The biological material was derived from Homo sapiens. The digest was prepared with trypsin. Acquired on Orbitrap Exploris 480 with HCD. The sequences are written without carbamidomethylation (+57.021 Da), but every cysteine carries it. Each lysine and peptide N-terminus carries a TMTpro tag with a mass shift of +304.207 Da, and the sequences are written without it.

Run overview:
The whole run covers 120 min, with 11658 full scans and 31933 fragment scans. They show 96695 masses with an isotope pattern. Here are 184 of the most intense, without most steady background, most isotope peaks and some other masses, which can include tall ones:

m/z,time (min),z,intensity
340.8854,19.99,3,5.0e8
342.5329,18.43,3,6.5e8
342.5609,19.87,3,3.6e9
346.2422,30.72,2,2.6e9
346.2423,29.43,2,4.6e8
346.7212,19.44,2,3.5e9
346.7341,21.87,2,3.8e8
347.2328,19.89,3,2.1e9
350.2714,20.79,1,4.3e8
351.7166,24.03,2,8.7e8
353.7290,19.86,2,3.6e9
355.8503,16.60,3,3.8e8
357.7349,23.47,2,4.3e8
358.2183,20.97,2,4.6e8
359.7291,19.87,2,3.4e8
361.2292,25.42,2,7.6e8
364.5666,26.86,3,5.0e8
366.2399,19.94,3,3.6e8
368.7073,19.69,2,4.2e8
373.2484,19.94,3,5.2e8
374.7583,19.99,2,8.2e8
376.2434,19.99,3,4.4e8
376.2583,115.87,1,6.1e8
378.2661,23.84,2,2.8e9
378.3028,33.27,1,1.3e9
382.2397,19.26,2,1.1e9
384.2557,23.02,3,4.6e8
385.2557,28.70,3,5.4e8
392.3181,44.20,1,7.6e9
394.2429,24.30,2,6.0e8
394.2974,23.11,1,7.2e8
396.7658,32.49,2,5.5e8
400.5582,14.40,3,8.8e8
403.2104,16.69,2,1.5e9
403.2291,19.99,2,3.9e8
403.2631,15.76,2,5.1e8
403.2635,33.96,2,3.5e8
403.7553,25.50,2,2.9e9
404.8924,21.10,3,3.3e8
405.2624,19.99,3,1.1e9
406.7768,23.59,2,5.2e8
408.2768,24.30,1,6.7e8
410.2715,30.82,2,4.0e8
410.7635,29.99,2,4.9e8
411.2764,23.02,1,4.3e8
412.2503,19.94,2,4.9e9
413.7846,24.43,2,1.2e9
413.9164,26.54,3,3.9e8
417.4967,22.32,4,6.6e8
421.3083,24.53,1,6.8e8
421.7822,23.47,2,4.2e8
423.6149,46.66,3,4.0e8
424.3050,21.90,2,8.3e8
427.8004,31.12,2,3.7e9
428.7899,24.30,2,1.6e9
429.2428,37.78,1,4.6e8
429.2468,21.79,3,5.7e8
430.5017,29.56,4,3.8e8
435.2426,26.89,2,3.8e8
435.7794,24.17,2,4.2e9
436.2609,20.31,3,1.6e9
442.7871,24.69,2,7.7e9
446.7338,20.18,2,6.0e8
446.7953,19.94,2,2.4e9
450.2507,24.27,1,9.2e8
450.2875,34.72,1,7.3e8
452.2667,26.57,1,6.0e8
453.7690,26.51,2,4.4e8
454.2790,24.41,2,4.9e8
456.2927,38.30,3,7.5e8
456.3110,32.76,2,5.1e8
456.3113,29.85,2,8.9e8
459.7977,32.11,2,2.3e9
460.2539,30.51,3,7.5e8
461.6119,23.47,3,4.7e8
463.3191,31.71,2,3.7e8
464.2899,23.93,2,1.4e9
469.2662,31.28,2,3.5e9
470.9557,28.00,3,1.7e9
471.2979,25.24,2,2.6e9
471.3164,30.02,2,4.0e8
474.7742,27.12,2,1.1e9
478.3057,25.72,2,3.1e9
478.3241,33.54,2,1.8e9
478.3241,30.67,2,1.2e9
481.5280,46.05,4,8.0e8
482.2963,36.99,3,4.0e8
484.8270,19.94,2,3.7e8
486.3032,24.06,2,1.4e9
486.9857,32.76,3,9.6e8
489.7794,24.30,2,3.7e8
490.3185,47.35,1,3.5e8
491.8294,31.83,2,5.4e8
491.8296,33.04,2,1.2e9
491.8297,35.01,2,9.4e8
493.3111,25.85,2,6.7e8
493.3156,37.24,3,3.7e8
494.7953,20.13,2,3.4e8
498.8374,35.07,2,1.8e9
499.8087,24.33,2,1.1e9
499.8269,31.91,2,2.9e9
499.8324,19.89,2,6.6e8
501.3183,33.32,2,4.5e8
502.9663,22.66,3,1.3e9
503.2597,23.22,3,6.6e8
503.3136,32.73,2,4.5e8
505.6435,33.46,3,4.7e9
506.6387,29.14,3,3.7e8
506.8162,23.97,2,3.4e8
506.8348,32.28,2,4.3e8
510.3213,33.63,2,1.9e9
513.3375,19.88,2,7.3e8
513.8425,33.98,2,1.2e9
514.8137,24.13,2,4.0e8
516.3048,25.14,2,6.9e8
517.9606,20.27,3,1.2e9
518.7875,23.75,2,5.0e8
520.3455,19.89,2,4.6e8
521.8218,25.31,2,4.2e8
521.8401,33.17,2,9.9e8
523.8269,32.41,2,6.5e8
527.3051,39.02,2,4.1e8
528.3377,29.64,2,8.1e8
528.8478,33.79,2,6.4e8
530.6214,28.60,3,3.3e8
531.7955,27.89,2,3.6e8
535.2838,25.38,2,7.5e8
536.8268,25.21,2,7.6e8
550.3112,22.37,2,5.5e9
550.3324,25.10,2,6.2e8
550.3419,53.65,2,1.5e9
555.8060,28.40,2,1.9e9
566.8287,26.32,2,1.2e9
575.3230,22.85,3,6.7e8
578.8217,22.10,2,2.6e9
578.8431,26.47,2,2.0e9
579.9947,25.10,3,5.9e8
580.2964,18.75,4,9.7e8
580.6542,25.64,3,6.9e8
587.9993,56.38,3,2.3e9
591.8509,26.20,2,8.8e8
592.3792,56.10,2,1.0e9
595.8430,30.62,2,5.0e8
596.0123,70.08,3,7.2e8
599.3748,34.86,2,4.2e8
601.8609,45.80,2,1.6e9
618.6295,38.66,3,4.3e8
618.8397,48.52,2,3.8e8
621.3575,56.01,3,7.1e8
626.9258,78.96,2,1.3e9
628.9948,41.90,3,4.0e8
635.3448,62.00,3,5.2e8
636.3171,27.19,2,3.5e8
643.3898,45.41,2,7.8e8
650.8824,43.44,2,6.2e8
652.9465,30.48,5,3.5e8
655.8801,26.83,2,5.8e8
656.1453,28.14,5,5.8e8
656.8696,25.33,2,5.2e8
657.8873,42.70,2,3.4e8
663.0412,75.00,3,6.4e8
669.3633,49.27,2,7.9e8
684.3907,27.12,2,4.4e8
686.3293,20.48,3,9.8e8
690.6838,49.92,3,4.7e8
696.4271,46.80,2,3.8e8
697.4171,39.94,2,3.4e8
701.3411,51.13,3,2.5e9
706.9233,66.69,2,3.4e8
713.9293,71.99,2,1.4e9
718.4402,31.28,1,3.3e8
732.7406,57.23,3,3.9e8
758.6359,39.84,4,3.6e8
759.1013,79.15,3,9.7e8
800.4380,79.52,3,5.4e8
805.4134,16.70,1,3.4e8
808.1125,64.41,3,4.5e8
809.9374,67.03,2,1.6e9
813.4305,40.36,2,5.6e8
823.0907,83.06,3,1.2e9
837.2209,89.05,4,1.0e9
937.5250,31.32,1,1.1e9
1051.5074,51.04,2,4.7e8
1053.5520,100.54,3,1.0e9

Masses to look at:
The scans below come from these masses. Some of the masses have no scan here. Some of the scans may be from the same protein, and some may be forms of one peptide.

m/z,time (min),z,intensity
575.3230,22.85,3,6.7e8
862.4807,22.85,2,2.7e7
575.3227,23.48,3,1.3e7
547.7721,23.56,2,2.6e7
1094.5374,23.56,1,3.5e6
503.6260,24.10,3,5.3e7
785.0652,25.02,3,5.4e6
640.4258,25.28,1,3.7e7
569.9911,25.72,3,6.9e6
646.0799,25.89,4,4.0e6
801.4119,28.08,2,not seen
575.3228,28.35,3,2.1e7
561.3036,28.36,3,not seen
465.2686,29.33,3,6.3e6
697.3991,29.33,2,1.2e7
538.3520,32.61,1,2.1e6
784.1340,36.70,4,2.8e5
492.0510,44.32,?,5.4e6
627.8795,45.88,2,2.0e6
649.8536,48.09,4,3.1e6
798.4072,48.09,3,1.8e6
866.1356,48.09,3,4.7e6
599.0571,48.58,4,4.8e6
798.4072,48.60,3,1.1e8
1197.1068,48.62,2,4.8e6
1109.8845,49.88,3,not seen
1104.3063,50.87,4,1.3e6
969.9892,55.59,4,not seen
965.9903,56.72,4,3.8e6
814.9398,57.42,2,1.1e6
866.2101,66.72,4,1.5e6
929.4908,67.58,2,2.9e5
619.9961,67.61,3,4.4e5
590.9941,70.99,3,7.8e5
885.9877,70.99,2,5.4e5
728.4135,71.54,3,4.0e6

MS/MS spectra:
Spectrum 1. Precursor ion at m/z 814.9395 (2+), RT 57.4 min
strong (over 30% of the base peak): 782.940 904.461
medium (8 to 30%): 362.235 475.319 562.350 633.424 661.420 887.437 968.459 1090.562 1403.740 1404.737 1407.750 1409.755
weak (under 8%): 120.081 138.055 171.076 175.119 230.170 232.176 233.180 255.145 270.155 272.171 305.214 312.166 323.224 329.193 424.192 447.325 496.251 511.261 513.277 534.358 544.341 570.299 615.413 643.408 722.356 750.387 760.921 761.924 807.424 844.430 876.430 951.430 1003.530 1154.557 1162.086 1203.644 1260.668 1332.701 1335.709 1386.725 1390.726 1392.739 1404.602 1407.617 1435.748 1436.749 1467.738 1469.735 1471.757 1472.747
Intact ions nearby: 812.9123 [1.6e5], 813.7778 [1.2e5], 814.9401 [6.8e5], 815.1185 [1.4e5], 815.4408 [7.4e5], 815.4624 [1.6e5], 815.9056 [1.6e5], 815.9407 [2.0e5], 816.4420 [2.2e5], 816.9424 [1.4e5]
Labelled peaks: y1 +R at 175.119, y2 +P at 272.171, y3 +G at 329.193, y5 +PS at 513.277, y6 +G at 570.299, y10 at 968.459, y12 +SV at 1154.557, b1 +G at 362.235, b2 +I at 475.319, b3 +S at 562.350, b4 +V at 661.420, y2-NH3 at 255.145, y3-NH3 at 312.166, y5-NH3 at 496.251, y10-NH3 at 951.430, b3-H2O at 544.341, b4-H2O at 643.408, b13-H2O at 1436.749, a2 at 447.325, a3 at 534.358, a4 at 633.424, cleaved tag at 305.214
Sequences that fit:
#1 GISVP[Oxidation]GPMGPSGPR 0.75
#2 GISVPGPM[Oxidation]GPSGPR 0.15
#3 GISVPGP[Oxidation]MGPSGPR 0.05
Source protein: Collagen alpha-1(I) chain (COL1A1, P02452)

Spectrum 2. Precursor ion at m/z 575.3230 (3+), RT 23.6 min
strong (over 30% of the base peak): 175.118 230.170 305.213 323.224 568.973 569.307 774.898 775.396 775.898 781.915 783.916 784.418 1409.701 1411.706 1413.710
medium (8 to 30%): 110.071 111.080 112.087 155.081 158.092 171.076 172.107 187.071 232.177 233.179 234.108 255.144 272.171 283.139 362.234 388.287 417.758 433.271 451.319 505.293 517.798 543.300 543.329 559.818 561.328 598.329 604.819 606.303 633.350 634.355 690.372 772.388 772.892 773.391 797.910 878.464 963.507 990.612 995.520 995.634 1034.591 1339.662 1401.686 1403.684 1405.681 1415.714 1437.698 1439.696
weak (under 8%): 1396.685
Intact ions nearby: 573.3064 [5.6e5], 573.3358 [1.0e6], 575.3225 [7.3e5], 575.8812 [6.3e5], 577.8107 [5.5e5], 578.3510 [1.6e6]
Labelled peaks: y1 +R at 175.118, y7 at 1034.591, y7²⁺ at 517.798, b1 +G at 362.234, b2 +A at 433.271, b4 +AG at 561.328, b5 +E at 690.372, y1-NH3 at 158.092, imm(R-NH3) at 112.087, cleaved tag at 305.213
Sequences that fit:
#1 GAAGEP[Oxidation]GKAGER 0.35
Source protein: Collagen alpha-1(I) chain (COL1A1, P02452), if the peptide is right

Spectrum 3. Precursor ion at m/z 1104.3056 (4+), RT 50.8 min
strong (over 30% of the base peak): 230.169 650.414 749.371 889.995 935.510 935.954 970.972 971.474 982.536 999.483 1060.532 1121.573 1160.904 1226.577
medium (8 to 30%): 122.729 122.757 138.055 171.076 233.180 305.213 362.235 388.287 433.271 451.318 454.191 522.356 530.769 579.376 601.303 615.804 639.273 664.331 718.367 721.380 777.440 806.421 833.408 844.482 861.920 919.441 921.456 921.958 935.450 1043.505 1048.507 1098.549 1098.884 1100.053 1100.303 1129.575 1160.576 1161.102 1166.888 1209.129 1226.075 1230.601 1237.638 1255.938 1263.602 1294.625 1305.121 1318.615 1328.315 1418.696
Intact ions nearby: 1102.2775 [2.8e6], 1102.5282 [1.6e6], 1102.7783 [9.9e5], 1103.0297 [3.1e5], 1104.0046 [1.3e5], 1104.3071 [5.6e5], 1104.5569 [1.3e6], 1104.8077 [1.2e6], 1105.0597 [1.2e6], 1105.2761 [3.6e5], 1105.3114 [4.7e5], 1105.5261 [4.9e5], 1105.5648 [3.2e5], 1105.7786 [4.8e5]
Labelled peaks: y1 +K at 451.318, y2 +A at 522.356, y3 +G at 579.376, y4 +A at 650.414, y7 +P[Oxidation]GD at 935.510, y9 +GE at 1121.573, y10²⁺ +K at 777.440, y13²⁺ +PGA at 889.995, y15²⁺ +GQ at 982.536, y20²⁺ at 1209.129, y20³⁺ at 806.421, y21²⁺ +G at 1237.638, b1 +G at 362.235, b2 +A at 433.271, b5 +P[Oxidation]GD at 718.367, b8 +RGE at 1060.532, b8²⁺ at 530.769, b10 +P[Oxidation]G at 1230.601, b10²⁺ at 615.804, b11²⁺ +P at 664.331, b13²⁺ +P[Oxidation]G at 749.371, b15²⁺ +PA at 833.408, b16²⁺ +G at 861.920, b17²⁺ +F at 935.450, b18²⁺ +A at 970.972, b19²⁺ +G at 999.483, b24²⁺ at 1226.075, b26²⁺ +GQ at 1318.615, b30³⁺ at 1098.549, b32³⁺ +GE at 1160.576, b8-NH3 at 1043.505, p-NH3⁴⁺ at 1100.053, internal-P[Oxidation]G at 171.076, internal-PP[Oxidation]GAD at 454.191, internal-PGAKGE at 844.482, cleaved tag at 305.213, b17²⁺ M+1 at 935.954, b18²⁺ M+1 at 971.474, b30³⁺ M+1 at 1098.884, p-NH3⁴⁺ M+1 at 1100.303, b32³⁺ M+1 at 1160.904, b24²⁺ M+1 at 1226.577
Sequences that fit:
#1 GAP[Oxidation]GDRGEP[Oxidation]GPP[Oxidation]GPAGFAGPP[Oxidation]GADGQPGAKGEP[Oxidation]GDAGAK 0.65
Source protein: Collagen alpha-1(I) chain (COL1A1, P02452), if the peptide is right

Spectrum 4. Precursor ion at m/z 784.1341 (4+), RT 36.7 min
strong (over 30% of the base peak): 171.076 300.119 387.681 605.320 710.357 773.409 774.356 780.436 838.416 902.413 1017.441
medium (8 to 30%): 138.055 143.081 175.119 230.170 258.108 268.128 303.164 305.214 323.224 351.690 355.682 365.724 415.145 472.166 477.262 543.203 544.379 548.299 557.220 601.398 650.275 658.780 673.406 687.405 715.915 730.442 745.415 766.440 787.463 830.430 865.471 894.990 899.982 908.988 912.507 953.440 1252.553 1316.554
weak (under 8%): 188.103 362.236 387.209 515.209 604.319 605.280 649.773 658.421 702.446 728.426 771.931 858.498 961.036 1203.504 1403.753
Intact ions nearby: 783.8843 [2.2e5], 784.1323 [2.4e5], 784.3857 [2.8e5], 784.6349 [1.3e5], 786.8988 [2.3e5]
Labelled peaks: y1 +R at 175.119, y7 at 774.356, y7²⁺ at 387.681, y9 +GA at 902.413, b1 +G at 362.236, b2 +D at 477.262, b3 +A at 548.299, b4 +G at 605.320, b6 +PA at 773.409, b7 +G at 830.430, y7-CH4SO at 710.357, y7-CH4SO²⁺ at 355.682, y9-CH4SO at 838.416, y13-NH3²⁺ at 649.773, a6 at 745.415, internal-P[Oxidation]GS at 258.108, internal-GEP[Oxidation] at 300.119, internal-P[Oxidation]GSP[Oxidation]GE at 557.220, cleaved tag at 305.214, y13-NH3²⁺ M+1 at 650.275
Sequences that fit:
#1 GDAGPAGP[Oxidation]KGEP[Oxidation]GSP[Oxidation]GENGAP[Oxidation]GQM[Oxidation]GPR 0.30
Source protein: Collagen alpha-1(I) chain (COL1A1, P02452), if the peptide is right

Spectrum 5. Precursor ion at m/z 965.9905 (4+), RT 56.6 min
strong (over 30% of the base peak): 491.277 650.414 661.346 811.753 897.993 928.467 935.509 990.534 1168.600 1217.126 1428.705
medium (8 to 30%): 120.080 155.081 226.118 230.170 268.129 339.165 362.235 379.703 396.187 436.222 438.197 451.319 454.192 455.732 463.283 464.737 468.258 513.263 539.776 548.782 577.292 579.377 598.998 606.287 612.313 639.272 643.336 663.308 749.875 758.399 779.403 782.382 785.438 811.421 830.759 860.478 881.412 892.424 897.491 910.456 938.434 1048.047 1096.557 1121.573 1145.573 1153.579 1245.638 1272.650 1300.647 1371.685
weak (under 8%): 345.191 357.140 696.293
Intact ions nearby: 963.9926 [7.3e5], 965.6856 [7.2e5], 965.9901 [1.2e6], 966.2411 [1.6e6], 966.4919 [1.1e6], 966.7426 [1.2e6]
Labelled peaks: y1 +K at 451.319, y3 +GA at 579.377, y4 +A at 650.414, y7 +P[Oxidation]GD at 935.509, y7²⁺ at 468.258, y9 +GE at 1121.573, y13²⁺ at 897.993, y13³⁺ at 598.998, y15²⁺ +GQ at 990.534, y16²⁺ +D at 1048.047, y19²⁺ +P[Oxidation]GA at 1168.600, y19³⁺ at 779.403, y20²⁺ +P at 1217.126, y20³⁺ at 811.753, y21²⁺ +G at 1245.638, y21³⁺ at 830.759, b1 +G at 362.235, b2 +E at 491.277, b4 +P[Oxidation]G at 661.346, b5 +P at 758.399, b7 +P[Oxidation]G at 928.467, b9 +PA at 1096.557, b10 +G at 1153.579, b11 +F at 1300.647, b12 +A at 1371.685, b13 +G at 1428.705, y22-NH3²⁺ at 1272.650, b4-H2O at 643.336, b7-H2O at 910.456, a2 at 463.283, internal-GP at 155.081, internal-GPA at 226.118, internal-P[Oxidation]GP at 268.129, internal-P[Oxidation]GPA at 339.165, internal-P[Oxidation]GAD at 357.140, internal-P[Oxidation]GPAG at 396.187, internal-PP[Oxidation]GPA at 436.222, internal-P[Oxidation]GPP[Oxidation]G at 438.197, internal-PP[Oxidation]GAD at 454.192, internal-P[Oxidation]GAKGE at 860.478, imm(F) at 120.080
Sequences that fit:
#1 GEP[Oxidation]GPP[Oxidation]GPAGFAGPP[Oxidation]GADGQP[Oxidation]GAKGEP[Oxidation]GDAGAK 0.70
Source protein: Collagen alpha-1(I) chain (COL1A1, P02452), if the peptide is right

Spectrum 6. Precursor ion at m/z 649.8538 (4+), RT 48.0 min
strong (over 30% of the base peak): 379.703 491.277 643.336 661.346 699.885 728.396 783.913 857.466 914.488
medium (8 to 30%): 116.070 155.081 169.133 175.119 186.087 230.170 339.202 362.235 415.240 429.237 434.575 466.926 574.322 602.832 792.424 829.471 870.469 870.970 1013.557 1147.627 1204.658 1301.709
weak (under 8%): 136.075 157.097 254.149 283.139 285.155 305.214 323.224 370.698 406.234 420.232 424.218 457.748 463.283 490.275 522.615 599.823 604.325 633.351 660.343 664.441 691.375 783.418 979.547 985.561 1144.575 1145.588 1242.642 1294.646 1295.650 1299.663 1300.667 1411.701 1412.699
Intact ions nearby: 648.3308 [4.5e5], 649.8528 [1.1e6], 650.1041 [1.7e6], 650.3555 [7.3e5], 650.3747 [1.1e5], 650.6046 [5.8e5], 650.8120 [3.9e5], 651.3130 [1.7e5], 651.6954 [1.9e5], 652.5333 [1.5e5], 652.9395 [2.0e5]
Labelled peaks: y1 +R at 175.119, y3 +GK at 664.441, y6 +GEE at 979.547, y6²⁺ at 490.275, y8 +PA at 1147.627, y8²⁺ at 574.322, y9 +G at 1204.658, y9²⁺ at 602.832, y10 +P at 1301.709, y10³⁺ at 434.575, y11²⁺ +P at 699.885, y11³⁺ at 466.926, y12²⁺ +G at 728.396, y13²⁺ +Q at 792.424, y15²⁺ +GV at 870.469, b1 +G at 362.235, b2 +E at 491.277, b3 +P[Oxidation] at 604.325, b4 +G at 661.346, b6 +PV at 857.466, b7 +G at 914.488, b8 +V at 1013.557, y11-NH3²⁺ at 691.375, y13-H2O²⁺ at 783.418, y13-NH3²⁺ at 783.913, b4-H2O at 643.336, a2 at 463.283, a4 at 633.351, a6 at 829.471, a8 at 985.561, internal-GP at 155.081, internal-VG at 157.097, internal-QG at 186.087, internal-GPV at 254.149, internal-QGP at 283.139, internal-GVQ at 285.155, internal-P[Oxidation]GPVG at 424.218, cleaved tag at 305.214, y15²⁺ M+1 at 870.970
Sequences that fit:
#1 GEP[Oxidation]GPVGVQGPPGPAGEEGKR 0.90
Source protein: Collagen alpha-1(I) chain (COL1A1, P02452)

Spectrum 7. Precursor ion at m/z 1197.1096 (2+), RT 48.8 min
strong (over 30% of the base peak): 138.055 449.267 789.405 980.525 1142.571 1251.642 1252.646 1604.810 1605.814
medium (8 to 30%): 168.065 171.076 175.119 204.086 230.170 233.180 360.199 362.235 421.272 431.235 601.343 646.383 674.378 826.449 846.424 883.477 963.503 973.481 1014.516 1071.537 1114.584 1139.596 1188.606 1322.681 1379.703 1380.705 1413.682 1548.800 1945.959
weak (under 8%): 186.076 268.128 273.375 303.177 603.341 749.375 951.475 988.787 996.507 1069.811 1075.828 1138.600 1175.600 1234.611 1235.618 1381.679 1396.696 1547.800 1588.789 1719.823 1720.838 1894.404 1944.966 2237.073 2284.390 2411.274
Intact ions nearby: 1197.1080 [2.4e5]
Labelled peaks: y1 +R at 175.119, y2 +Q at 303.177, y3 +G at 360.199, y4 +A at 431.235, y6 +GI at 601.343, y8 +PQ at 826.449, y9 +G at 883.477, y10 +P at 980.525, y12 +GT at 1138.600, y13 +P[Oxidation] at 1251.642, y14 +A at 1322.681, y15 +G at 1379.703, y17 +PA at 1547.800, y18 +G at 1604.810, y19 +D at 1719.823, b1 +G at 362.235, b2 +S at 449.267, b4 +PG at 603.341, b5 +A at 674.378, b6 +D at 789.405, b7 +G at 846.424, b9 +PA at 1014.516, b10 +G at 1071.537, b11 +A at 1142.571, b14 +P[Oxidation]GT at 1413.682, y10-NH3 at 963.503, y13-NH3 at 1234.611, b9-H2O at 996.507, b20-NH3 at 1945.959, a2 at 421.272, a5 at 646.383, a11 at 1114.584, internal-P[Oxidation]G at 171.076, y13-NH3 M+1 at 1235.618, y13 M+1 at 1252.646, y15 M+1 at 1380.705, y17 M+1 at 1548.800, y18 M+1 at 1605.814, y19 M+1 at 1720.838
Sequences that fit:
#1 GSPGADGPAGAP[Oxidation]GTPGPQGIAGQR 0.90
Source protein: Collagen alpha-1(I) chain (COL1A1, P02452)

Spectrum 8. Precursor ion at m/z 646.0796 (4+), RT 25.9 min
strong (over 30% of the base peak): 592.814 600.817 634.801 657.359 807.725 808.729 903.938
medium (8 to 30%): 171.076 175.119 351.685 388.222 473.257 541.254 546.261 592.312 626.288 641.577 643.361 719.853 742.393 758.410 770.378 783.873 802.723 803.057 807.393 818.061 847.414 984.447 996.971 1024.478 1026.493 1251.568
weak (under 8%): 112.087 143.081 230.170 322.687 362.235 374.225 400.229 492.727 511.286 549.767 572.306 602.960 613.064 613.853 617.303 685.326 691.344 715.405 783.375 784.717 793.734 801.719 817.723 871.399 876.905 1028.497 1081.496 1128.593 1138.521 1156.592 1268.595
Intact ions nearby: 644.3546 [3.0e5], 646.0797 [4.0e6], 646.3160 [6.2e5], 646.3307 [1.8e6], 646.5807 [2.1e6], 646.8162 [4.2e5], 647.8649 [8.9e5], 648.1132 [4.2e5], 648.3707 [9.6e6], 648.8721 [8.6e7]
Labelled peaks: y1 +R at 175.119, y6 at 546.261, y7²⁺ +R at 351.685, y11²⁺ at 549.767, y13 +P[Oxidation]G at 1268.595, y13²⁺ at 634.801, y14²⁺ +L at 691.344, y15²⁺ +G at 719.853, y16²⁺ +T at 770.378, y18²⁺ +GP at 847.414, y19²⁺ +P[Oxidation] at 903.938, y19³⁺ at 602.960, y21²⁺ +GE at 996.971, b1 +G at 362.235, b5²⁺ at 388.222, b7²⁺ +P[Oxidation]G at 473.257, b9²⁺ +PT at 572.306, b10²⁺ +G at 600.817, b11²⁺ +L at 657.359, b13²⁺ +P[Oxidation]G at 742.393, y9-NH3 at 871.399, y10-NH3 at 984.447, y10-NH3²⁺ at 492.727, y11-NH3 at 1081.496, y11-NH3²⁺ at 541.254, y12-NH3 at 1138.521, y13-NH3 at 1251.568, y13-NH3²⁺ at 626.288, b5-NH3 at 758.410, p-H2O⁴⁺ at 641.577, internal-P[Oxidation]G-CO at 143.081, internal-P[Oxidation]G at 171.076, imm(R-NH3) at 112.087
Sequences that fit:
#1 GARGEP[Oxidation]GPTGLP[Oxidation]GPP[Oxidation]GERGGP[Oxidation]GSR 0.75
Source protein: Collagen alpha-1(I) chain (COL1A1, P02452), if the peptide is right

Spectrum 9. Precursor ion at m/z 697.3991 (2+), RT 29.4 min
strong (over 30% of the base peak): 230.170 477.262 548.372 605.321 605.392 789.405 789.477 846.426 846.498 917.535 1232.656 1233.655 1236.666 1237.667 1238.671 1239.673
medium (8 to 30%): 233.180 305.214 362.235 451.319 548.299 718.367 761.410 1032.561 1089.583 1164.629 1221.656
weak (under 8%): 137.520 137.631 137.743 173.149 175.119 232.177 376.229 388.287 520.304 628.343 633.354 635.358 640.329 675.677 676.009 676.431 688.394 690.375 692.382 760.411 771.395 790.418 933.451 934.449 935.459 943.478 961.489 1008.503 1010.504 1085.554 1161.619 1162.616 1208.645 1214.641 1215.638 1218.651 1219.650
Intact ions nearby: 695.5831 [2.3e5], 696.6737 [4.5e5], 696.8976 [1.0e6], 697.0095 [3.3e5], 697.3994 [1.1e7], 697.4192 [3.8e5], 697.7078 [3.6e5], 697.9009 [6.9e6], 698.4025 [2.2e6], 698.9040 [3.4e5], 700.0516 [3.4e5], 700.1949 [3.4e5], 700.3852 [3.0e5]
Labelled peaks: y1 +K at 451.319, y2 +P at 548.372, y3 +G at 605.392, y4 +A at 676.431, y5 +P[Oxidation] at 789.477, y6 +G at 846.498, y7 +A at 917.535, y8 +D at 1032.561, b1 +G at 362.235, b2 +D at 477.262, b3 +A at 548.299, b4 +G at 605.321, b5 +P[Oxidation] at 718.367, b6 +A at 789.405, b7 +G at 846.426, b8 +P at 943.478, b6-H2O at 771.395, a3 at 520.304, a5 at 690.375, a6 at 761.410, p-H2O²⁺ at 688.394, cleaved tag at 305.214
Sequences that fit:
#1 GDAGP[Oxidation]AGPK 0.90
Source protein: Collagen alpha-1(I) chain (COL1A1, P02452)

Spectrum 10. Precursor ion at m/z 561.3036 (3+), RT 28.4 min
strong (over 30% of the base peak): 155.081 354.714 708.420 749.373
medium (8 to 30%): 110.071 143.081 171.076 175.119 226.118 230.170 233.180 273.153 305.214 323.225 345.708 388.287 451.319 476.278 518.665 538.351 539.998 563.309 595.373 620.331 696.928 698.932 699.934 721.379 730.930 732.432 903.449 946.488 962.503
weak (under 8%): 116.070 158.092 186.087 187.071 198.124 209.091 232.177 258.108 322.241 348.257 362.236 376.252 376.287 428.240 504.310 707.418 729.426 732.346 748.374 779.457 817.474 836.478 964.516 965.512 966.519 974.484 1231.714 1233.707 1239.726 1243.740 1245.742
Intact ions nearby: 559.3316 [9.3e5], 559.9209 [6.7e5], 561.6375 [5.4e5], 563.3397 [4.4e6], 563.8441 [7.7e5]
Labelled peaks: y1 +K at 451.319, y2 +S at 538.351, y3 +G at 595.373, y4 +P[Oxidation] at 708.420, y4²⁺ at 354.714, y5 +A at 779.457, y6 +G at 836.478, b1 +G at 362.236, b2 +N at 476.278, b3 +S at 563.309, b4 +G at 620.331, b5 +E at 749.373, b7 +PG at 903.449, b8 +A at 974.484, y4-H2O²⁺ at 345.708, b5-NH3 at 732.346, a5 at 721.379, a8 at 946.488, internal-P[Oxidation]G-CO at 143.081, internal-PG at 155.081, internal-P[Oxidation]G at 171.076, internal-GE at 187.071, internal-PGA at 226.118, internal-P[Oxidation]GS at 258.108, cleaved tag at 305.214
Sequences that fit:
#1 GNSGEPGAP[Oxidation]GSK 0.90
Source protein: Collagen alpha-1(I) chain (COL1A1, P02452)

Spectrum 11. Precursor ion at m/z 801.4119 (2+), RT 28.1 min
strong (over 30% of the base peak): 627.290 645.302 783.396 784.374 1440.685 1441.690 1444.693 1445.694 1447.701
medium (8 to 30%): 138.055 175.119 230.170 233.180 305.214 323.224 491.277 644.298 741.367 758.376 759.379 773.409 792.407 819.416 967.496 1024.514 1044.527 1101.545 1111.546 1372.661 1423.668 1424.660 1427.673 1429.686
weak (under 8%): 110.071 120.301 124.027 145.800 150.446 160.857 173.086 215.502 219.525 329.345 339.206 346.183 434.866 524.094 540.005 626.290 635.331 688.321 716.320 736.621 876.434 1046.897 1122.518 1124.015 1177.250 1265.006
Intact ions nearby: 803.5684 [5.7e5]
Labelled peaks: y1 +R at 175.119, y11 at 967.496, y12 +G at 1024.514, y13 +S at 1111.546, b2 +GE at 491.277, b4 +SG at 635.331, b6 +PS at 819.416, b7 +G at 876.434, b9 +PA at 1044.527, b10 +G at 1101.545, p-H2O²⁺ at 792.407, cleaved tag at 305.214
Sequences that fit:
#1 GESGPSGPAGPTGAR 0.99
Source protein: Collagen alpha-1(I) chain (COL1A1, P02452)

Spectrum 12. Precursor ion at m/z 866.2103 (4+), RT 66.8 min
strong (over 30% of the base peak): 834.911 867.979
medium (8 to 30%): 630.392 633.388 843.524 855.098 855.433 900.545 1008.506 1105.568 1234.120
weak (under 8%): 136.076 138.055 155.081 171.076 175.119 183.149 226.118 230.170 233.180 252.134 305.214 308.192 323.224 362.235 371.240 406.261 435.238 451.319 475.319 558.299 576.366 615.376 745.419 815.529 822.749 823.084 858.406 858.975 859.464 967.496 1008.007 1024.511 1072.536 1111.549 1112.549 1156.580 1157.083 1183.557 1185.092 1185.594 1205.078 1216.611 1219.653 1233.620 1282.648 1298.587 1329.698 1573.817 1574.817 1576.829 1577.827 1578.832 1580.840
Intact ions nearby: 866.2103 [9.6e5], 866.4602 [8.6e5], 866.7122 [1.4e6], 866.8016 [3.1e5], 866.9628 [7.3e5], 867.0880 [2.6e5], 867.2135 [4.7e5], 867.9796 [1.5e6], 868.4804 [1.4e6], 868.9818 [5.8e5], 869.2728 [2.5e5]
Labelled peaks: y1 +R at 175.119, y6 at 558.299, y11 at 967.496, y12 +G at 1024.511, y13 +S at 1111.549, y19²⁺ at 1008.007, b1 +G at 362.235, b2 +L at 475.319, b3 +T at 576.366, b4 +G at 633.388, b6 +PI at 843.524, b7 +G at 900.545, b21²⁺ at 1219.653, b4-H2O at 615.376, a6 at 815.529, cleaved tag at 305.214
Sequences that fit:
#1 GLTGPIGPPGPAGAP[Oxidation]GDKGESGPSGPAGPTGAR 0.30
Source protein: Collagen alpha-1(I) chain (COL1A1, P02452), if the peptide is right

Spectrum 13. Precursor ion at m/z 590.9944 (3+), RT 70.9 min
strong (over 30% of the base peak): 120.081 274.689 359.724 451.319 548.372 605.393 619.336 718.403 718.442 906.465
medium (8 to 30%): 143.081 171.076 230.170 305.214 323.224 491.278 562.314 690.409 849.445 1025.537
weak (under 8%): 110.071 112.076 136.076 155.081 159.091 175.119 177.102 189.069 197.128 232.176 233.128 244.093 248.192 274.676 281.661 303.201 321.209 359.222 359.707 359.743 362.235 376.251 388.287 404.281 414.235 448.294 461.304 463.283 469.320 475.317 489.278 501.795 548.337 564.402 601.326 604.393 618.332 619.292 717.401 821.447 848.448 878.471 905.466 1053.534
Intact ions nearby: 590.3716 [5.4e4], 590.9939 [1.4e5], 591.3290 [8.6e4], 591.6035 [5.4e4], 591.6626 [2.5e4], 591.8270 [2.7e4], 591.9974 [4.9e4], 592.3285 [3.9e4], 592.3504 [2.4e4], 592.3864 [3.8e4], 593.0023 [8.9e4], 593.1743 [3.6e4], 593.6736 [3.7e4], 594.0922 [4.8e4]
Labelled peaks: y1 +K at 451.319, y2 +P at 548.372, y2²⁺ at 274.689, y3 +G at 605.393, y3²⁺ at 303.201, y4 +P[Oxidation] at 718.442, y4²⁺ at 359.724, b1 +G at 362.235, b2 +Q[Deamidated] at 491.278, b3 +A at 562.314, b4 +G at 619.336, b5 +V at 718.403, b6 +M at 849.445, b7 +G at 906.465, b8 +F at 1053.534, b4-H2O at 601.326, a2 at 463.283, a5 at 690.409, a6 at 821.447, a7 at 878.471, a8 at 1025.537, internal-P[Oxidation]G-CO at 143.081, internal-GP at 155.081, internal-P[Oxidation]G at 171.076, internal-MG at 189.069, imm(F) at 120.081, cleaved tag at 305.214
Sequences that fit:
#1 GQ[Deamidated]AGVMGFP[Oxidation]GPK 0.99
Source protein: Collagen alpha-1(I) chain (COL1A1, P02452)

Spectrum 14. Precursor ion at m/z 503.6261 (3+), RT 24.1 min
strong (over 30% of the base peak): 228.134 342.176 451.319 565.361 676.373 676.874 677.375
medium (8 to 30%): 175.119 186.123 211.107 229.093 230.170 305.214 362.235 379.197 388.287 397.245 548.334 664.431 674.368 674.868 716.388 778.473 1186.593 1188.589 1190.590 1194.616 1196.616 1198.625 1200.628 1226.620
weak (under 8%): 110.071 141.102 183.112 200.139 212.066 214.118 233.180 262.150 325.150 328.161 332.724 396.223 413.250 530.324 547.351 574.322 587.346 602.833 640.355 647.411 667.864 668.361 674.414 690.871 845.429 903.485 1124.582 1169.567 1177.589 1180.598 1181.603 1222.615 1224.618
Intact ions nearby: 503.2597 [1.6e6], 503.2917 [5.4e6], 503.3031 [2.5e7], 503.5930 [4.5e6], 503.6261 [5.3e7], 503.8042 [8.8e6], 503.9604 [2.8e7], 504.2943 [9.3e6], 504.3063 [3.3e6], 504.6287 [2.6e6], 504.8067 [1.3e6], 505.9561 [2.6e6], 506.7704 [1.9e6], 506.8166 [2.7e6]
Compared with scan 6, this peptide measures about 1087.53 Da lighter. The peaks in common include scan 6's b1, y1 and y8²⁺.
Labelled peaks: y1 +R at 175.119, y3²⁺ +GK at 332.724, y4²⁺ +E at 397.245, y8²⁺ at 574.322, b1 +G at 362.235, b3 +PA at 530.324, b4 +G at 587.346, b5 +E at 716.388, b6 +E at 845.429, y3-NH3 at 647.411, cleaved tag at 305.214
Sequences that fit:
#1 GPAGEEGKR 0.85
Source protein: Collagen alpha-1(I) chain (COL1A1, P02452) (or a close relative)

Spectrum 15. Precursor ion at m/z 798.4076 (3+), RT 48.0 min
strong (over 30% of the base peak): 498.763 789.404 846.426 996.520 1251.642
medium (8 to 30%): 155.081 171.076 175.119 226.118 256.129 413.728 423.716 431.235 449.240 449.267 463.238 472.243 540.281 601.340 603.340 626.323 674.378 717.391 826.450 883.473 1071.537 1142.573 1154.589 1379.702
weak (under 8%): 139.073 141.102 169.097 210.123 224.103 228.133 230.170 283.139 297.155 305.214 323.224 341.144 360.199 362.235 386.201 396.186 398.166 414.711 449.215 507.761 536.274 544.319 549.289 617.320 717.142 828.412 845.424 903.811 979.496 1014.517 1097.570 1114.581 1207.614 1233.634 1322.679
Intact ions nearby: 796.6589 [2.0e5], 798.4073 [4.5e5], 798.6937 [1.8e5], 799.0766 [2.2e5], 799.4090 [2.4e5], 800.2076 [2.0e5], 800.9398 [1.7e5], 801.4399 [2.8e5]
Same neutral mass as scan 7, in a different charge state. A modification may sit on another residue here, which would move the fragments between the two sites. Shared peaks include scan 7's y3, y4, y6, y8, y9, y13, y14 and y15.
Labelled peaks: y1 +R at 175.119, y3 +GQ at 360.199, y4 +A at 431.235, y5 +I at 544.319, y6 +G at 601.340, y8 +PQ at 826.450, y8²⁺ at 413.728, y9 +G at 883.473, y10 +P[Oxidation] at 996.520, y10²⁺ at 498.763, y11 +T at 1097.570, y11²⁺ at 549.289, y12 +G at 1154.589, y13 +P at 1251.642, y13²⁺ at 626.323, y14 +A at 1322.679, y15 +G at 1379.702, b1 +G at 362.235, b2 +S at 449.267, b4 +PG at 603.340, b5 +A at 674.378, b6 +D at 789.404, b7 +G at 846.426, b9 +PA at 1014.517, b10 +G at 1071.537, b11 +A at 1142.573, y10-NH3 at 979.496, y11-H2O²⁺ at 540.281, y13-H2O at 1233.634, y13-H2O²⁺ at 617.320, b7-H2O at 828.412, a11 at 1114.581, internal-PA-CO at 141.102, internal-PG at 155.081, internal-PA at 169.097, internal-P[Oxidation]G at 171.076, internal-PQ at 226.118, internal-PGT at 256.129, internal-GPQ at 283.139, internal-PAGA at 297.155, internal-PGAD at 341.144, internal-P[Oxidation]GPQ at 396.186, internal-PGADG at 398.166, cleaved tag at 305.214
Sequences that fit:
#1 GSPGADGPAGAPGTP[Oxidation]GPQGIAGQR 0.90
Source protein: Collagen alpha-1(I) chain (COL1A1, P02452)

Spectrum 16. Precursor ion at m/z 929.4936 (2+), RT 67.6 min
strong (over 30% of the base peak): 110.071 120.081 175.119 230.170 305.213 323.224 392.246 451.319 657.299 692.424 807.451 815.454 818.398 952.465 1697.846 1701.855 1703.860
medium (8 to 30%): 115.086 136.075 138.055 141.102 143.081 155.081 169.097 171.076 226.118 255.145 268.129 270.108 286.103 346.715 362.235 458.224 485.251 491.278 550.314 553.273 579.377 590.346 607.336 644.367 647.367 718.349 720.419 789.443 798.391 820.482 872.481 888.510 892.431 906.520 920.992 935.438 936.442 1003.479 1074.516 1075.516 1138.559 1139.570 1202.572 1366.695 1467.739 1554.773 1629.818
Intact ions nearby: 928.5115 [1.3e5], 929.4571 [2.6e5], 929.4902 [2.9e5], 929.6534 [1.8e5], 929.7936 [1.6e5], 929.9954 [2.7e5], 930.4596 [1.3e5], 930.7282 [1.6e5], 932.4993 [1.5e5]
Labelled peaks: y1 +R at 175.119, y8 at 798.391, y10 +PG at 952.465, y12 +SV at 1138.559, b1 +S at 392.246, b3 +TG at 550.314, b4 +G at 607.336, b5 +I at 720.419, b6 +S at 807.451, b7 +V at 906.520, y2-NH3 at 255.145, y6-NH3 at 553.273, y10-NH3 at 935.438, b6-H2O at 789.443, b7-H2O at 888.510, a5 at 692.424, cleaved tag at 305.213, y10-NH3 M+1 at 936.442
Sequences that fit:
#1 STGGISVPGPMGPSGPR 0.99
Source protein: Collagen alpha-1(I) chain (COL1A1, P02452)

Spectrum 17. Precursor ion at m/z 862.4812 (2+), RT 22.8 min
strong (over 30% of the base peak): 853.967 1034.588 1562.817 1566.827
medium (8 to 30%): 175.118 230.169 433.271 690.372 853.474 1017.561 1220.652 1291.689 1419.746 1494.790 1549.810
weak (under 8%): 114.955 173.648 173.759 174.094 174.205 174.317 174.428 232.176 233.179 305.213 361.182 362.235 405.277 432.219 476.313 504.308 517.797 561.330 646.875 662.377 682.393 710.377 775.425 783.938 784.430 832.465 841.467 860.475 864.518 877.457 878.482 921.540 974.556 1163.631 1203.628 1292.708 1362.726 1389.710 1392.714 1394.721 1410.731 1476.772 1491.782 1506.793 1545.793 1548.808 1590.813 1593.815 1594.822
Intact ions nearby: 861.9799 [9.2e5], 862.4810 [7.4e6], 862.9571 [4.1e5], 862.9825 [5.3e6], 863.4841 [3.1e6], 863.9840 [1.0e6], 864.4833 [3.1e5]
Labelled peaks: y1 +R at 175.118, y3 +GE at 361.182, y4 +A at 432.219, y5 +K at 864.518, y6 +G at 921.540, y7 +P[Oxidation] at 1034.588, y7²⁺ at 517.797, y8 +E at 1163.631, y9 +G at 1220.652, y10 +A at 1291.689, y11 +A at 1362.726, b1 +G at 362.235, b2 +A at 433.271, b3 +A at 504.308, b4 +G at 561.330, b5 +E at 690.372, b8²⁺ +P[Oxidation]GK at 646.875, b9²⁺ +A at 682.393, b11²⁺ +GE at 775.425, y7-NH3 at 1017.561, y9-NH3 at 1203.628, a2 at 405.277, a3 at 476.313, a5 at 662.377, p-H2O²⁺ at 853.474, p-NH3²⁺ at 853.967, internal-P[Oxidation]GKAGE at 860.475, cleaved tag at 305.213
Sequences that fit:
#1 GAAGEP[Oxidation]GKAGER 0.90
Source protein: Collagen alpha-1(I) chain (COL1A1, P02452)

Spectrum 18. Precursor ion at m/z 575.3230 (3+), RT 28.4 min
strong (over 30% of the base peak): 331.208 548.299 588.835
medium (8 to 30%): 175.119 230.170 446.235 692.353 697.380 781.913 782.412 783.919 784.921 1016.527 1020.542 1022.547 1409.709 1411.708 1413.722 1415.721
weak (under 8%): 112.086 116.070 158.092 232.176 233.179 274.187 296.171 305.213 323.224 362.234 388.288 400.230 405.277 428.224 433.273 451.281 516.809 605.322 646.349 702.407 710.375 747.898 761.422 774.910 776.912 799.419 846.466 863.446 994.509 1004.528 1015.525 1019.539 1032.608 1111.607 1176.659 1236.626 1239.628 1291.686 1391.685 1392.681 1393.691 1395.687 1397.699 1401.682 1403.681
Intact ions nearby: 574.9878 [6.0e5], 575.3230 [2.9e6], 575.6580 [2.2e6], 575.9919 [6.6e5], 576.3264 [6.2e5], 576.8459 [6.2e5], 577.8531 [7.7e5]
Labelled peaks: y1 +R at 175.119, y2 +V at 274.187, y3 +G at 331.208, y4 +D at 446.235, y7 +PGK at 1032.608, y7²⁺ at 516.809, y9 +GS at 1176.659, y9²⁺ at 588.835, y10 +D at 1291.686, y10²⁺ at 646.349, b1 +G at 362.234, b2 +A at 433.273, b3 +D at 548.299, b4 +G at 605.322, b5 +S at 692.353, b9²⁺ at 697.380, y1-NH3 at 158.092, y4-H2O at 428.224, a2 at 405.277, internal-PGKD at 702.407, imm(R-NH3) at 112.086, cleaved tag at 305.213
Sequences that fit:
#1 GADGSPGKDGVR 0.99
Source protein: Collagen alpha-1(I) chain (COL1A1, P02452)

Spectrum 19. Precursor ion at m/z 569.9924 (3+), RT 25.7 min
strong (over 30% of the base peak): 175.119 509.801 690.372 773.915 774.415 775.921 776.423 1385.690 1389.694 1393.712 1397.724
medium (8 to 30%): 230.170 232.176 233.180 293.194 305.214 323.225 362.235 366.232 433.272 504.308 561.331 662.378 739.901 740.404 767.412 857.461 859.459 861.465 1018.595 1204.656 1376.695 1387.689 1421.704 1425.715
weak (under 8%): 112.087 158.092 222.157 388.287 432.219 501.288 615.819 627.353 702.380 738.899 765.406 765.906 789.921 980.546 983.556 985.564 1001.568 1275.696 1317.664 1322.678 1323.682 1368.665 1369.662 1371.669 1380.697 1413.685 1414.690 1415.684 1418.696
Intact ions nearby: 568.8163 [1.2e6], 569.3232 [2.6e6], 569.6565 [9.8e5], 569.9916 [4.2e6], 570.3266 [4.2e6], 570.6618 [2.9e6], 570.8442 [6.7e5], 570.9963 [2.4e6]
Compared with scan 17, the neutral mass is about 15.99 Da lighter. Shared peaks include scan 17's b1, b2, b3, b4, b5, y1 and y4. Shifted by that mass, divided by the ion's charge: that scan's y7 to 1018.595, y7²⁺ to 509.801, y9 to 1204.656, y10 to 1275.696.
Labelled peaks: y1 +R at 175.119, y4 +AGE at 432.219, y7 +PGK at 1018.595, y7²⁺ at 509.801, y9 +GE at 1204.656, y10 +A at 1275.696, b1 +G at 362.235, b2 +A at 433.272, b3 +A at 504.308, b4 +G at 561.331, b5 +E at 690.372, y1-NH3 at 158.092, y7-NH3 at 1001.568, y7-NH3²⁺ at 501.288, a5 at 662.378, imm(R-NH3) at 112.087, cleaved tag at 305.214
Sequences that fit:
#1 GAAGEPGKAGER 0.99
Source protein: Collagen alpha-1(I) chain (COL1A1, P02452)

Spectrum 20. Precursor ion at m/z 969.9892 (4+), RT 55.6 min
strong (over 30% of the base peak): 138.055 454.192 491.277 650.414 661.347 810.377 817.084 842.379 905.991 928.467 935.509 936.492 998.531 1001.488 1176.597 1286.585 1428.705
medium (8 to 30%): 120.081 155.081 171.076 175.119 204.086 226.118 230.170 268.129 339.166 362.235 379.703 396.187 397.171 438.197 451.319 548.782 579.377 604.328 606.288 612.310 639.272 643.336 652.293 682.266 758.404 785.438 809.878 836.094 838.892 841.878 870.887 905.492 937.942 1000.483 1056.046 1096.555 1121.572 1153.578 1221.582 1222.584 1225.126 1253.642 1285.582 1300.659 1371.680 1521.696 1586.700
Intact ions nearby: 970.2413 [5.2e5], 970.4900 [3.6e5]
Labelled peaks: y1 +K at 451.319, y3 +GA at 579.377, y4 +A at 650.414, y7 +P[Oxidation]GD at 935.509, y9 +GE at 1121.572, y20²⁺ at 1225.126, y20³⁺ at 817.084, y21²⁺ +G at 1253.642, y21³⁺ at 836.094, b1 +G at 362.235, b2 +E at 491.277, b3 +P[Oxidation] at 604.328, b4 +G at 661.347, b5 +P at 758.404, b7 +P[Oxidation]G at 928.467, b9 +PA at 1096.555, b10 +G at 1153.578, b12 +FA at 1371.680, b13 +G at 1428.705, b4-H2O at 643.336, internal-GP at 155.081, internal-P[Oxidation]G at 171.076, internal-GPA at 226.118, internal-P[Oxidation]GP at 268.129, internal-P[Oxidation]GPA at 339.166, internal-P[Oxidation]GPAG at 396.187, internal-EP[Oxidation]GP at 397.171, internal-P[Oxidation]GPP[Oxidation]G at 438.197, imm(F) at 120.081
Sequences that fit:
#1 GEP[Oxidation]GPP[Oxidation]GPAGFAGP[Oxidation]P[Oxidation]GADGQP[Oxidation]GAKGEP[Oxidation]GDAGAK 0.75
Source protein: Collagen alpha-1(I) chain (COL1A1, P02452), if the peptide is right

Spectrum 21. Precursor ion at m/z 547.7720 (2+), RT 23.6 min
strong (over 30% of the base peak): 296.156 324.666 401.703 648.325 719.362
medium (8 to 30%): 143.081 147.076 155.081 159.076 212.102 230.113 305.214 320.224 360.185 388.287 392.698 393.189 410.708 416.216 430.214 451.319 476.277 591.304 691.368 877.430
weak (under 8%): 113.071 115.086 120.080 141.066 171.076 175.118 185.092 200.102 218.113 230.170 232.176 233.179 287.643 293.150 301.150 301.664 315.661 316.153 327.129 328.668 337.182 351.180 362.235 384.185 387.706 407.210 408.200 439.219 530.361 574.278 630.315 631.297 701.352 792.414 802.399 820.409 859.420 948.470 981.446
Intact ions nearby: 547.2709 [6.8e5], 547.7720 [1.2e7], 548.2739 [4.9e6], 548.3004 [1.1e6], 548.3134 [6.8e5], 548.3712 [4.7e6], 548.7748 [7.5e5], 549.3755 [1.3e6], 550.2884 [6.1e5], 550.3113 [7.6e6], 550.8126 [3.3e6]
Labelled peaks: y2 +AG at 147.076, y3 +A at 218.113, b1 +G at 362.235, b2 +N at 476.277, b3 +D at 591.304, b4 +G at 648.325, b5 +A at 719.362, b6 +T at 820.409, b7 +G at 877.430, b8 +A at 948.470, y3-H2O at 200.102, b3-NH3 at 574.278, b4-H2O at 630.315, b4-NH3 at 631.297, b5-H2O at 701.352, b6-H2O at 802.399, b7-H2O at 859.420, a5 at 691.368, a6 at 792.414, internal-GAT-H2O at 212.102, internal-GAT at 230.113, internal-ATGA at 301.150, cleaved tag at 305.214
Sequences that fit:
#1 GNDGATGAAG 0.99
Source protein: Collagen alpha-1(I) chain (COL1A1, P02452)

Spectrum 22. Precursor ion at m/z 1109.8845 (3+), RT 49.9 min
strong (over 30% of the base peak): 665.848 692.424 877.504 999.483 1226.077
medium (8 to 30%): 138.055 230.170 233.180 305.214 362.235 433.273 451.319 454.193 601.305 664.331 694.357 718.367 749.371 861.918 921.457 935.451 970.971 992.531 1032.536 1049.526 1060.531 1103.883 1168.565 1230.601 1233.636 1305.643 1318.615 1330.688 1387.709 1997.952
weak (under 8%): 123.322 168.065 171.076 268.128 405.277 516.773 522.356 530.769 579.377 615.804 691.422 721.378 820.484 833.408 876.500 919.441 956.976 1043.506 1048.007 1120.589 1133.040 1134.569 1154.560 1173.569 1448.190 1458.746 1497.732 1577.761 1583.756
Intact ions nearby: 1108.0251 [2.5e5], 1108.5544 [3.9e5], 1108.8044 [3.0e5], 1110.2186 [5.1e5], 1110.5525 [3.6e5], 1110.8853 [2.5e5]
Labelled peaks: y1 +K at 451.319, y2 +A at 522.356, y3 +G at 579.377, y4 +P[Oxidation] at 692.424, y5 +Q at 820.484, y6 +G at 877.504, y7 +D at 992.531, y9 +GA at 1120.589, y10 +P[Oxidation] at 1233.636, y11 +P at 1330.688, y11²⁺ at 665.848, y12 +G at 1387.709, y12²⁺ at 694.357, y13 +A at 1458.746, y20²⁺ at 1049.526, y22²⁺ +P[Oxidation]G at 1134.569, y25²⁺ +RGE at 1305.643, y28²⁺ +P[Oxidation]GD at 1448.190, b1 +G at 362.235, b2 +A at 433.273, b5 +P[Oxidation]GD at 718.367, b8 +RGE at 1060.531, b8²⁺ at 530.769, b9 +P[Oxidation] at 1173.569, b10 +G at 1230.601, b10²⁺ at 615.804, b11²⁺ +P at 664.331, b13 +P[Oxidation]G at 1497.732, b13²⁺ at 749.371, b15²⁺ +PA at 833.408, b16²⁺ +G at 861.918, b17²⁺ +F at 935.451, b18²⁺ +A at 970.971, b19 +G at 1997.952, b19²⁺ at 999.483, b20²⁺ +P at 1048.007, b22²⁺ +P[Oxidation]G at 1133.040, b23²⁺ +A at 1168.565, b24²⁺ +D at 1226.077, b26²⁺ +GQ at 1318.615, b8-NH3 at 1043.506, b14-NH3 at 1577.761, a2 at 405.277, a8 at 1032.536, p-H2O³⁺ at 1103.883, internal-P[Oxidation]G at 171.076, internal-P[Oxidation]GP at 268.128, internal-PP[Oxidation]GAD at 454.193, cleaved tag at 305.214
Sequences that fit:
#1 GAP[Oxidation]GDRGEP[Oxidation]GPP[Oxidation]GPAGFAGPP[Oxidation]GADGQP[Oxidation]GAK 0.70
Source protein: Collagen alpha-1(I) chain (COL1A1, P02452), if the peptide is right

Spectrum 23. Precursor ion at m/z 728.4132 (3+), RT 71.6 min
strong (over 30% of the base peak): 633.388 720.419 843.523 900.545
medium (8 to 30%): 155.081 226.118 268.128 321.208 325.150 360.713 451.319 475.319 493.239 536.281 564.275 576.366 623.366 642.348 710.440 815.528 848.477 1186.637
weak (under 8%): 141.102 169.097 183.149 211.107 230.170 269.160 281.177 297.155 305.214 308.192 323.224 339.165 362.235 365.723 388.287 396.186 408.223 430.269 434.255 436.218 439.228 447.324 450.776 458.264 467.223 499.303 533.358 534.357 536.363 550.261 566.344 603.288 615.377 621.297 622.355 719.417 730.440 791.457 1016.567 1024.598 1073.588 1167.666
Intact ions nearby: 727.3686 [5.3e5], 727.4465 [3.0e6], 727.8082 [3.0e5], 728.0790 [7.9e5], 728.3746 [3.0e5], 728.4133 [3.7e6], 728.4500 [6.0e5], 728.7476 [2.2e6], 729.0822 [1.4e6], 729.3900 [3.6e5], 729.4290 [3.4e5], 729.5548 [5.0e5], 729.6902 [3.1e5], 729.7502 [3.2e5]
Labelled peaks: y1 +K at 451.319, y2 +D at 566.344, y3 +G at 623.366, y4 +P at 720.419, y4²⁺ at 360.713, y5 +A at 791.457, y6 +G at 848.477, y8 +PA at 1016.567, y9 +G at 1073.588, y10 +P[Oxidation] at 1186.637, y11²⁺ +P at 642.348, b1 +G at 362.235, b2 +L at 475.319, b3 +T at 576.366, b4 +G at 633.388, b5 +P at 730.440, b6 +I at 843.523, b7 +G at 900.545, b10 +PP[Oxidation]G at 1167.666, b4-H2O at 615.377, a2 at 447.324, a6 at 815.528, internal-PA-CO at 141.102, internal-GP at 155.081, internal-PA at 169.097, internal-PP[Oxidation] at 211.107, internal-GPA at 226.118, internal-GPP[Oxidation] at 268.128, internal-PAGA at 297.155, internal-GPP[Oxidation]G at 325.150, internal-P[Oxidation]GPA at 339.165, internal-P[Oxidation]GPAG at 396.186, internal-PP[Oxidation]GPA at 436.218, internal-P[Oxidation]GPAGA at 467.223, internal-PP[Oxidation]GPAG at 493.239, cleaved tag at 305.214
Sequences that fit:
#1 GLTGPIGPP[Oxidation]GPAGAPGDK 0.90
Source protein: Collagen alpha-1(I) chain (COL1A1, P02452)

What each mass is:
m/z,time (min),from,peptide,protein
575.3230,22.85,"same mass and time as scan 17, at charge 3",GAAGEP[Oxidation]GKAGER,COL1A1
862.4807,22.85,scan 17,GAAGEP[Oxidation]GKAGER,COL1A1
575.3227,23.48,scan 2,GAAGEP[Oxidation]GKAGER (only a guess),"COL1A1, if the peptide is right"
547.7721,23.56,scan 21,GNDGATGAAG,COL1A1
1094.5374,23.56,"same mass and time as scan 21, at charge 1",GNDGATGAAG,COL1A1
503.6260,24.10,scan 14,GPAGEEGKR,COL1A1 (or a close relative)
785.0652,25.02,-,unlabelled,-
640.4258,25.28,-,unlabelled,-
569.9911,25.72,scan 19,GAAGEPGKAGER,COL1A1
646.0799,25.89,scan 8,GARGEP[Oxidation]GPTGLP[Oxidation]GPP[Oxidation]GERGGP[Oxidation]GSR (uncertain),"COL1A1, if the peptide is right"
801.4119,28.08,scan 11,GESGPSGPAGPTGAR,COL1A1
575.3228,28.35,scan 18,GADGSPGKDGVR,COL1A1
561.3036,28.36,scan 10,GNSGEPGAP[Oxidation]GSK,COL1A1
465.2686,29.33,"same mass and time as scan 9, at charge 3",GDAGP[Oxidation]AGPK,COL1A1
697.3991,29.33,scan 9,GDAGP[Oxidation]AGPK,COL1A1
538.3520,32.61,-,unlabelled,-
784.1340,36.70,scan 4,GDAGPAGP[Oxidation]KGEP[Oxidation]GSP[Oxidation]GENGAP[Oxidation]GQM[Oxidation]GPR (only a guess),"COL1A1, if the peptide is right"
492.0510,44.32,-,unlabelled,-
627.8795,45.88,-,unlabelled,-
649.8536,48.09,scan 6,GEP[Oxidation]GPVGVQGPPGPAGEEGKR,COL1A1
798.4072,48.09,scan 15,GSPGADGPAGAPGTP[Oxidation]GPQGIAGQR,COL1A1
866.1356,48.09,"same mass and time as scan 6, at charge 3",GEP[Oxidation]GPVGVQGPPGPAGEEGKR,COL1A1
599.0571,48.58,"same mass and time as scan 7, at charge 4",GSPGADGPAGAP[Oxidation]GTPGPQGIAGQR,COL1A1
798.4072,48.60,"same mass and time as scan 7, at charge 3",GSPGADGPAGAP[Oxidation]GTPGPQGIAGQR,COL1A1
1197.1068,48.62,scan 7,GSPGADGPAGAP[Oxidation]GTPGPQGIAGQR,COL1A1
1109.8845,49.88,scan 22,GAP[Oxidation]GDRGEP[Oxidation]GPP[Oxidation]GPAGFAGPP[Oxidation]GADGQP[Oxidation]GAK (uncertain),"COL1A1, if the peptide is right"
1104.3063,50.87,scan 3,GAP[Oxidation]GDRGEP[Oxidation]GPP[Oxidation]GPAGFAGPP[Oxidation]GADGQPGAKGEP[Oxidation]GDAGAK (uncertain),"COL1A1, if the peptide is right"
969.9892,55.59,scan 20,GEP[Oxidation]GPP[Oxidation]GPAGFAGP[Oxidation]P[Oxidation]GADGQP[Oxidation]GAKGEP[Oxidation]GDAGAK (uncertain),"COL1A1, if the peptide is right"
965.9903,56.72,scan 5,GEP[Oxidation]GPP[Oxidation]GPAGFAGPP[Oxidation]GADGQP[Oxidation]GAKGEP[Oxidation]GDAGAK (uncertain),"COL1A1, if the peptide is right"
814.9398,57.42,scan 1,GISVP[Oxidation]GPMGPSGPR (site uncertain),COL1A1
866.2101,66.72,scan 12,GLTGPIGPPGPAGAP[Oxidation]GDKGESGPSGPAGPTGAR (only a guess),"COL1A1, if the peptide is right"
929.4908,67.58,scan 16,STGGISVPGPMGPSGPR,COL1A1
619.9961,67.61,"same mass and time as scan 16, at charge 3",STGGISVPGPMGPSGPR,COL1A1
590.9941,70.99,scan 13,GQ[Deamidated]AGVMGFP[Oxidation]GPK,COL1A1
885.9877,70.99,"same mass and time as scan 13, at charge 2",GQ[Deamidated]AGVMGFP[Oxidation]GPK,COL1A1
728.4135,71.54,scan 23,GLTGPIGPP[Oxidation]GPAGAPGDK,COL1A1

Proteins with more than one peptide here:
- Scans 1, 6, 7, 9, 10, 11, 13, 14, 15, 16, 17, 18, 19, 21 and 23: 13 peptides of Collagen alpha-1(I) chain (COL1A1, P02452). These scans cover residues 171-187, 278-286, 323-332, 431-442, 449-469, 575-598, 752-796 and 935-958 of its 1464 residues. 1 of the peptides could also come from a close relative. Scans 2, 3, 4, 5, 8, 12, 20 and 22 may belong here too.